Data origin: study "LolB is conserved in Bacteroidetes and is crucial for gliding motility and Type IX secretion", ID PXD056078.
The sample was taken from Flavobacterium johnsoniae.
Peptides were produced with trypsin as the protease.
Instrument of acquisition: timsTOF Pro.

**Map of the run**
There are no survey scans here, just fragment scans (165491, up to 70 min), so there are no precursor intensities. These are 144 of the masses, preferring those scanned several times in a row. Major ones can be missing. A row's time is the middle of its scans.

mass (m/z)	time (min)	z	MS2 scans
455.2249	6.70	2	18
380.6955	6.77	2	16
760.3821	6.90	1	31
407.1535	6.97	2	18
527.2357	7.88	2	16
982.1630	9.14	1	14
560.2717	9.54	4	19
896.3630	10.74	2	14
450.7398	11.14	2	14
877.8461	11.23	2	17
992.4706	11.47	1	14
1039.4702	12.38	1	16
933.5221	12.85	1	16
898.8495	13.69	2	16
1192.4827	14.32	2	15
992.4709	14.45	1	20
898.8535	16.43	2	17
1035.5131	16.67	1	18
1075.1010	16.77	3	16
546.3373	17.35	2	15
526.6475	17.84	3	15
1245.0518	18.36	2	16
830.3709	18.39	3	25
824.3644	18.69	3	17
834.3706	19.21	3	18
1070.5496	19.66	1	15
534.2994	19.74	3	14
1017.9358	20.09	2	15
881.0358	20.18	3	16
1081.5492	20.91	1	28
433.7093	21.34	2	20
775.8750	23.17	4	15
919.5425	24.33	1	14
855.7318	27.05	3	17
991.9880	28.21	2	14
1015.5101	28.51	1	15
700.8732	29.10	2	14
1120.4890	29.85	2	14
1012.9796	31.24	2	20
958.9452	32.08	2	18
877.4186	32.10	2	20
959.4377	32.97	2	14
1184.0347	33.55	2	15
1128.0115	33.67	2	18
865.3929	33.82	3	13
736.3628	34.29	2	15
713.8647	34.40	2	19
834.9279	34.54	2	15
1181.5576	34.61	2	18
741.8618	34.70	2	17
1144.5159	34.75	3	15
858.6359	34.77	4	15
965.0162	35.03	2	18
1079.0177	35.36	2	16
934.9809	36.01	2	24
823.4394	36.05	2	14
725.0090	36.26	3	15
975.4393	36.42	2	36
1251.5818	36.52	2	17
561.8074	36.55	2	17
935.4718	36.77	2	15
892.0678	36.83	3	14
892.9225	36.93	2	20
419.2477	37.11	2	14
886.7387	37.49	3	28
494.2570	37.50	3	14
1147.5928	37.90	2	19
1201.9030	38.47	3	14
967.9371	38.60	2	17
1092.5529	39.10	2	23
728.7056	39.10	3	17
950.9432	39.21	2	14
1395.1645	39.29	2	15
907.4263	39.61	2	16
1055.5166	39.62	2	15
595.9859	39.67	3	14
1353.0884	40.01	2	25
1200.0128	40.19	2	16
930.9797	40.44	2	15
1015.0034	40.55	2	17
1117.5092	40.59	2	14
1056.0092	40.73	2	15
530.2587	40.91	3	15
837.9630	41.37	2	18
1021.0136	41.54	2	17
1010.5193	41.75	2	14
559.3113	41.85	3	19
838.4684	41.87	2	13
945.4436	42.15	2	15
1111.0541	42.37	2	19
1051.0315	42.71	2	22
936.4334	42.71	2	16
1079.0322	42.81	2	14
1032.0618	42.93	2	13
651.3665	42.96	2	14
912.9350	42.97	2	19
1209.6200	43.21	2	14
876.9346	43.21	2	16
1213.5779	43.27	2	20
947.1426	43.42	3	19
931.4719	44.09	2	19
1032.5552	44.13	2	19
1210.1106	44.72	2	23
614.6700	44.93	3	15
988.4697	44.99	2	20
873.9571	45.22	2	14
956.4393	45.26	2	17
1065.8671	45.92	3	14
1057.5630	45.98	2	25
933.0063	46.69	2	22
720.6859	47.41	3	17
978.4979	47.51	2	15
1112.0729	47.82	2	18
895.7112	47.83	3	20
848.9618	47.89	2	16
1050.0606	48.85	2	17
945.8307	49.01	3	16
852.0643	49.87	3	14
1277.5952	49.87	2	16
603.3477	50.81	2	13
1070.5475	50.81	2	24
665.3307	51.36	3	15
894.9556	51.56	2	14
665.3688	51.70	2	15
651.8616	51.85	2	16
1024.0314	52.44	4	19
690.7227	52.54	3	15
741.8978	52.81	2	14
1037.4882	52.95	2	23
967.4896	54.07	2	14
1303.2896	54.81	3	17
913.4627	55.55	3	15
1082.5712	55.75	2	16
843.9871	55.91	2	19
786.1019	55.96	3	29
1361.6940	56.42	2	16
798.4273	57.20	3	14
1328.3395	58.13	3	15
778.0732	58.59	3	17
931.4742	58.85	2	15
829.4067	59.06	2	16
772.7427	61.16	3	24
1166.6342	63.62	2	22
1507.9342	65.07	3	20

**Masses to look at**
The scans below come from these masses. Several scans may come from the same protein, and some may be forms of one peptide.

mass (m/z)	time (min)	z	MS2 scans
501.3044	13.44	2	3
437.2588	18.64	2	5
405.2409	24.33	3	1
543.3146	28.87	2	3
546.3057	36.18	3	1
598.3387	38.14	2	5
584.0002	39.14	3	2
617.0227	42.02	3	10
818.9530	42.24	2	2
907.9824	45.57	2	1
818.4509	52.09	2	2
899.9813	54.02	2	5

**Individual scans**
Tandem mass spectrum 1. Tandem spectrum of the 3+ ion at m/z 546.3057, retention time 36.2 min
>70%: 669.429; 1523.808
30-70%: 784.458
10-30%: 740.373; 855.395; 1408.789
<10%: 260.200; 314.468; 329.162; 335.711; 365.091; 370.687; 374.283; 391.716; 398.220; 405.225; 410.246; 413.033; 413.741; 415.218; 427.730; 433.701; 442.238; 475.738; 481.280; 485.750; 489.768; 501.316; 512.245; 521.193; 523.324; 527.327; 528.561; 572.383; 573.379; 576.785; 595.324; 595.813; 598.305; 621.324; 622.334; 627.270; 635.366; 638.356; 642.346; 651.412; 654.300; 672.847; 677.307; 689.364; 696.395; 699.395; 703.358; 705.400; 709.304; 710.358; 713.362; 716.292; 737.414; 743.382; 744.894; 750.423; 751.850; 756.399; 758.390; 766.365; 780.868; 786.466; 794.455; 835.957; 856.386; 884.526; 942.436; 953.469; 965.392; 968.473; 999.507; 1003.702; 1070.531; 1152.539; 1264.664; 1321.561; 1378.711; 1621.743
Annotation: y14 (1523.808), y6 (669.429), y7 (784.458), b7 (740.373), y13 (1408.789), b4 (442.238), b9 (968.473), b7++ (370.687), b13++ (689.364), y13-NH3++ (696.395), b9-H2O++ (475.738), internal PAQLL (523.324), y2 (260.200), y5 (572.383)
Leading candidate: IDGRPSNIDPAQLLK (confidence 99%)
Protein: TonB-dependent receptor, plug (Fjoh_0252, A5FND7)

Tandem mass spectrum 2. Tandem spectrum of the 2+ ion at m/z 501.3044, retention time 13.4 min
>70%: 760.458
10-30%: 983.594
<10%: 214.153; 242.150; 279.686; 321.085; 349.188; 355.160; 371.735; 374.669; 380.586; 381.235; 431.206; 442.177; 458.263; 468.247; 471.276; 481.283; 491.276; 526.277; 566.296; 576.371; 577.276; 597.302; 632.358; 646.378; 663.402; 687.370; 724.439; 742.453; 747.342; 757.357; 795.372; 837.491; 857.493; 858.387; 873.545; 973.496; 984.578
Annotation: y7 (760.458), y6 (663.402), a2 (214.153), y7-H2O (742.453), y5 (576.371), y6-NH3 (646.378), b8-H2O (837.491), y5-H2O++ (279.686), b2 (242.150), y8 (873.545)
Leading candidate: QIPSTSIKK (confidence 99%)
Protein: TonB-dependent receptor, plug (Fjoh_0252, A5FND7)

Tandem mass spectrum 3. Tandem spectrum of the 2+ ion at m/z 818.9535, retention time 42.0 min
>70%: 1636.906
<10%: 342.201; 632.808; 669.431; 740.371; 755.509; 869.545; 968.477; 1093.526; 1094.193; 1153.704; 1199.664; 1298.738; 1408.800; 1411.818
Same neutral mass as scan 1, at another charge, but 6 min later. The peaks in common include scan 1's b7, b9, y6 and y13.
Annotation: prec (1636.906), y6 (669.431), y13 (1408.800), b9 (968.477), b7 (740.371), b12++ (632.808)
Leading candidate: IDGRPSNIDPAQLLK (confidence 90%)
Protein: TonB-dependent receptor, plug (Fjoh_0252, A5FND7)

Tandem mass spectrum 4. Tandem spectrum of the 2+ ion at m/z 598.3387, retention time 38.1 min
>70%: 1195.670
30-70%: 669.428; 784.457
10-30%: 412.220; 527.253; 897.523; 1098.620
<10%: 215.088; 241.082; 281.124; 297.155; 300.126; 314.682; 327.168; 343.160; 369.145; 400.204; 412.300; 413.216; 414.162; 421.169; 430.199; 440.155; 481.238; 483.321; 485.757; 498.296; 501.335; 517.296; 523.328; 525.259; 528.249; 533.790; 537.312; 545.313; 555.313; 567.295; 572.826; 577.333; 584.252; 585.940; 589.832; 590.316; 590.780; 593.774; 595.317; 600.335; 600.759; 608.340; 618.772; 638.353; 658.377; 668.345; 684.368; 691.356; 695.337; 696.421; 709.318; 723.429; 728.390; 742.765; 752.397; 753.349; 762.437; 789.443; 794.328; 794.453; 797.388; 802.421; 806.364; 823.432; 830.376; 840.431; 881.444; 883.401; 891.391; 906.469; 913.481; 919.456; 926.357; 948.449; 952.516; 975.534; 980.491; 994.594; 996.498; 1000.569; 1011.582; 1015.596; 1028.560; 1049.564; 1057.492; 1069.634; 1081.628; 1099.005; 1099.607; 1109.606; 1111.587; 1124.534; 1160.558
Relative to scan 1, this peptide measures about 441.23 Da lighter. The peaks in common include that scan's y6 and y7. Moved by the same mass: scan 1's b9 to 527.253 (b5 here).
Annotation: prec (1195.670), y6 (669.428), y7 (784.457), b5 (527.253), b4 (412.220), y10 (1098.620), y9 (1011.582), y4 (501.335), prec-NH3++ (589.832), b3-H2O (281.124), b9-NH3 (919.456), b7 (695.337), internal PAQLL (523.328), b8-NH3 (806.364), internal PAQ (297.155), internal NID (343.160), b10 (1049.564)
Leading candidate: PSNIDPAQLLK (confidence 99%)
Protein: TonB-dependent receptor, plug (Fjoh_0252, A5FND7)

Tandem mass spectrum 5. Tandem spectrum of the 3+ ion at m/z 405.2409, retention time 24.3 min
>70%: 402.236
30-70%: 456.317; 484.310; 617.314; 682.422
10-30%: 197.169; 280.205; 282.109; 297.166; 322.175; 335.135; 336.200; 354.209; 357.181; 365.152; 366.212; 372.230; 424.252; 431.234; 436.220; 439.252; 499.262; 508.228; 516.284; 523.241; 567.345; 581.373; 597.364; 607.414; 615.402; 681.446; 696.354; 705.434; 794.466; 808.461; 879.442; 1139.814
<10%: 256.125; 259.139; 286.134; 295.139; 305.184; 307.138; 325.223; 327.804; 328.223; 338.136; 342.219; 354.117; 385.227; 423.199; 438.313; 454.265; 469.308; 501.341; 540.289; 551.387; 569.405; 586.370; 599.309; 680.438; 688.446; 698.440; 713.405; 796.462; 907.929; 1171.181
Annotation: y4 (402.236), a4 (456.317), b4 (484.310), y6 (617.314), b3-NH3 (354.209), y5 (516.284), b7-H2O (794.466), internal LIT (328.223), y6-H2O (599.309), y3 (305.184), b6 (698.440), b6-H2O (680.438)
Leading candidate: KIELITNPSAK (confidence 95%)
Protein: TonB-dependent receptor, plug (Fjoh_0252, A5FND7)

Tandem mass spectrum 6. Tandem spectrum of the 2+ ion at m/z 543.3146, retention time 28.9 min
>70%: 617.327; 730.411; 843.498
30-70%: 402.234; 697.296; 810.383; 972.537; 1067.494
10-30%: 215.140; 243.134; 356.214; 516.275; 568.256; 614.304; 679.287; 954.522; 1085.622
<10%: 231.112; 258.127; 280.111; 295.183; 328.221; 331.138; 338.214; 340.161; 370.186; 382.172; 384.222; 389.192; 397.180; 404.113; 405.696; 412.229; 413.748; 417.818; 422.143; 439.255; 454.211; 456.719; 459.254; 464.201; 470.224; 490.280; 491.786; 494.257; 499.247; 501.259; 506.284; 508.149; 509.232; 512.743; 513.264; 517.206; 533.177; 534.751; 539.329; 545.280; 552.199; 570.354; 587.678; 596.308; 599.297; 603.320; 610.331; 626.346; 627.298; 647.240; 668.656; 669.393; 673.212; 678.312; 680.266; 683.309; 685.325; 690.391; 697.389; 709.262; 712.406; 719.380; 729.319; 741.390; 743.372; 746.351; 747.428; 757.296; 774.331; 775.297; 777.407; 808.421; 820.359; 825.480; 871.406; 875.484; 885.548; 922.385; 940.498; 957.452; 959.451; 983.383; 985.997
Relative to scan 5, the neutral mass is about 128.09 Da lighter. The peaks in common include that scan's y4, y5 and y6. Shifted by that mass: that scan's b4 to 356.214 (b3 here), b6 to 570.354 (b5 here).
Annotation: y6 (617.327), y8 (843.498), y7 (730.411), y9 (972.537), y4 (402.234), y5 (516.275), b2 (243.134), b3 (356.214), y9-H2O (954.522), prec (1085.622), a2 (215.140), y8-H2O (825.480), y5-NH3 (499.247), y4-H2O (384.222), a3 (328.221), b3-H2O (338.214), y7-H2O (712.406), b5 (570.354)
Leading candidate: IELITNPSAK (confidence 99%)
Protein: TonB-dependent receptor, plug (Fjoh_0252, A5FND7)

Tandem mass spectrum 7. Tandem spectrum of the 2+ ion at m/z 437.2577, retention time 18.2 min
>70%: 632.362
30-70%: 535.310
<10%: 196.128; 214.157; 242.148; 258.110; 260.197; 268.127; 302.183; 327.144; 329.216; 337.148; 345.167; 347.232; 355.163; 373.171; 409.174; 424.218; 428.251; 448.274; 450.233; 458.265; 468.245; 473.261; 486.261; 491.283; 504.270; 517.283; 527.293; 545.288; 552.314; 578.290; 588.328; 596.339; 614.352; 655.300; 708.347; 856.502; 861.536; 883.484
Relative to scan 2, this peptide measures about 128.09 Da lighter. The peaks in common include that scan's b2. Shifted by that mass: that scan's y5 to 448.274 (y4 here), y6 to 535.310 (y5 here), y7 to 632.362 (y6 here).
Annotation: y6 (632.362), y5 (535.310), y4 (448.274), y6-H2O (614.352), internal PSTS (373.171), y3 (347.232), prec-H2O++ (428.251), y2 (260.197), b2 (242.148), a2 (214.157), y3-H2O (329.216)
Leading candidate: QIPSTSIK (confidence 99%)
Protein: TonB-dependent receptor, plug (Fjoh_0252, A5FND7)

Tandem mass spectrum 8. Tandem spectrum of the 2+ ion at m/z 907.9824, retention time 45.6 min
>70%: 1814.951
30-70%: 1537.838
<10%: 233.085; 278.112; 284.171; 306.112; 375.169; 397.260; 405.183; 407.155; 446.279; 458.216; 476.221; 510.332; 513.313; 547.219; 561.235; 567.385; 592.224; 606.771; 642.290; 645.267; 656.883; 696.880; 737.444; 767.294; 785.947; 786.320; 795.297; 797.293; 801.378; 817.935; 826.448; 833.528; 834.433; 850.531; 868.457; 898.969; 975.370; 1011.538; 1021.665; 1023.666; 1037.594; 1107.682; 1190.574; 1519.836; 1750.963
Annotation: prec (1814.951), y14 (1537.838), y14-H2O (1519.836), y4 (510.332), y3 (397.260), prec-H2O++ (898.969), y10 (1107.682), b2 (278.112), b5 (561.235), y15-NH3++ (817.935), y7-NH3 (833.528), y15++ (826.448), y2 (284.171), internal M[+15.9949]SGI (405.183), b7 (795.297), b3 (375.169)
Leading candidate: YNPEGM[+15.9949]SGIINIILHK (confidence 99%)
Protein: TonB-dependent receptor, plug (Fjoh_0252, A5FND7)

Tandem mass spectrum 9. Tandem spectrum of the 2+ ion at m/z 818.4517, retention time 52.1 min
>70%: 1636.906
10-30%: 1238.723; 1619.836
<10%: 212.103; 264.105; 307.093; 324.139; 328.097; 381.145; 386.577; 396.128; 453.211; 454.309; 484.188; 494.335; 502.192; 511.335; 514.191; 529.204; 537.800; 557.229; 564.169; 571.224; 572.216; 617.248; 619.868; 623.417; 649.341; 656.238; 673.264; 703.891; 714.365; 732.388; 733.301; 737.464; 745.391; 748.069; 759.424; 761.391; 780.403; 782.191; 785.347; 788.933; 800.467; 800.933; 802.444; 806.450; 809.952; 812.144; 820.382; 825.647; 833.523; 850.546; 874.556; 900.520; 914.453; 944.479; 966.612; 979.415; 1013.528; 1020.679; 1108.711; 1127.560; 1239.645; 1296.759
Annotation: y11 (1238.723), b7 (673.264), b5 (529.204), b12 (1239.645), y6 (737.464), b14++ (745.391), b2 (212.103), y7 (850.546), y13-H2O++ (703.891), y11++ (619.868), y7-NH3 (833.523), internal PEGMS (502.192), b4-NH3 (381.145), y5 (623.417), b7-NH3 (656.238)
Leading candidate: NPEGMSGIINIILHK (confidence 99%)
Protein: TonB-dependent receptor, plug (Fjoh_0252, A5FND7)

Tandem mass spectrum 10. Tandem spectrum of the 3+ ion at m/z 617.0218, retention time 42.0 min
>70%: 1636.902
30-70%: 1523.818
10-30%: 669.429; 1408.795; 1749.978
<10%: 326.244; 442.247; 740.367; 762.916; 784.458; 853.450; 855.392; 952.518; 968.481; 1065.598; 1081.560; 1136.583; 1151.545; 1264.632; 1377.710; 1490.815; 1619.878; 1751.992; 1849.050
Relative to scan 1, this peptide measures about 212.15 Da heavier. The peaks in common include that scan's y6, y7, y13 and y14. Shifted by that mass: that scan's b7 to 952.518 (b9 here).
Annotation: y15 (1636.902), y14 (1523.818), y16 (1749.978), y13 (1408.795), y6 (669.429), y7 (784.458), y15-NH3 (1619.878), b9 (952.518), prec (1849.050), b10 (1065.598), b3 (326.244)
Leading candidate: VLIDGRPSNIDPAQLLK (confidence 90%)
Protein: TonB-dependent receptor, plug (Fjoh_0252, A5FND7)

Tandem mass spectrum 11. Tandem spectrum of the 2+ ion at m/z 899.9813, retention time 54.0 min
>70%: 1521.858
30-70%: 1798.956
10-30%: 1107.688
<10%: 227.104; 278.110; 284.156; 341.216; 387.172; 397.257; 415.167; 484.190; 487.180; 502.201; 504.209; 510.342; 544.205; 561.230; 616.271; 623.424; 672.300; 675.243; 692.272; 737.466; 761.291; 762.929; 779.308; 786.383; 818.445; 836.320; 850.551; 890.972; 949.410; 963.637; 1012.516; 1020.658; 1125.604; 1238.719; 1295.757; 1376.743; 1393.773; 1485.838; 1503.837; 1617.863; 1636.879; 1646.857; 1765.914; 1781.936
Against scan 8, the neutral mass is about 16.00 Da lighter. Recurring here: scan 8's b2, b5, y3, y4 and y10. Shifted by that mass, divided by the ion's charge: that scan's b7 to 779.308, y14 to 1521.858, y15++ to 818.445.
Annotation: y14 (1521.858), prec (1798.956), y10 (1107.688), y14-H2O (1503.837), y7 (850.551), y12 (1295.757), y9 (1020.658), b6 (692.272), y6 (737.466), y4 (510.342), b2 (278.110), b7 (779.308), y3 (397.257), b6-NH3 (675.243), y11 (1238.719), y8 (963.637), y15++ (818.445), b9 (949.410), b5 (561.230), internal PEGM (415.167), y15-H2O (1617.863), b5-NH3 (544.205), y5 (623.424), b4 (504.209), b7-H2O (761.291), internal PE (227.104), b4-NH3 (487.180), prec-H2O++ (890.972), b8 (836.320), internal IIN (341.216)
Leading candidate: YNPEGMSGIINIILHK (confidence 99%)
Protein: TonB-dependent receptor, plug (Fjoh_0252, A5FND7)

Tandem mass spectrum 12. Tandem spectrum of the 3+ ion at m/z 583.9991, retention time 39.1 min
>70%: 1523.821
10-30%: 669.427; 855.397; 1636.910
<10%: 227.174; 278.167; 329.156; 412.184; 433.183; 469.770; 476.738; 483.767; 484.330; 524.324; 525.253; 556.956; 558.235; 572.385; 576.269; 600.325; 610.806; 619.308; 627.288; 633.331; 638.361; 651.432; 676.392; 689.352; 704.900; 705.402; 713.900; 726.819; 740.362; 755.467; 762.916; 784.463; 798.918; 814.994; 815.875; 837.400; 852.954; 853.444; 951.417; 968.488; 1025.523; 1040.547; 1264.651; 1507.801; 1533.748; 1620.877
Compared with scan 10, this peptide measures about 99.07 Da lighter. Recurring here: scan 10's y6, y7, y14 and y15. Shifted by that mass: scan 10's b3 to 227.174 (b2 here), b9 to 853.444 (b8 here).
Annotation: y14 (1523.821), y15 (1636.910), y6 (669.427), y7 (784.463), b8 (853.444), b13++ (689.352), b2 (227.174), y13++ (704.900), y5 (572.385), b9++ (483.767), internal DPAQ (412.184), b5++ (278.167), y12++ (676.392), internal DGR (329.156)
Leading candidate: LIDGRPSNIDPAQLLK (confidence 99%)
Protein: TonB-dependent receptor, plug (Fjoh_0252, A5FND7)

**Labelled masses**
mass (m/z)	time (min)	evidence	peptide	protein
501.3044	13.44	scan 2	QIPSTSIKK	TonB-dependent receptor, plug (A5FND7)
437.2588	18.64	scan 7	QIPSTSIK	TonB-dependent receptor, plug (A5FND7)
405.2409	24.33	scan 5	KIELITNPSAK	TonB-dependent receptor, plug (A5FND7)
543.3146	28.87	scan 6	IELITNPSAK	TonB-dependent receptor, plug (A5FND7)
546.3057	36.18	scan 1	IDGRPSNIDPAQLLK	TonB-dependent receptor, plug (A5FND7)
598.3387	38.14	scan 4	PSNIDPAQLLK	TonB-dependent receptor, plug (A5FND7)
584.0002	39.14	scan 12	LIDGRPSNIDPAQLLK	TonB-dependent receptor, plug (A5FND7)
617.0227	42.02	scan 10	VLIDGRPSNIDPAQLLK	TonB-dependent receptor, plug (A5FND7)
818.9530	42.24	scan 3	IDGRPSNIDPAQLLK	TonB-dependent receptor, plug (A5FND7)
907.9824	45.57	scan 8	YNPEGM[+15.9949]SGIINIILHK	TonB-dependent receptor, plug (A5FND7)
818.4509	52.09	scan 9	NPEGMSGIINIILHK	TonB-dependent receptor, plug (A5FND7)
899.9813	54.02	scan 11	YNPEGMSGIINIILHK	TonB-dependent receptor, plug (A5FND7)

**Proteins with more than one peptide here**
- Scans 1, 2, 3, 4, 5, 6, 7, 8, 9, 10, 11 and 12: 10 peptides of TonB-dependent receptor, plug (Fjoh_0252, A5FND7). These scans cover residues 173-224 of its 805 residues.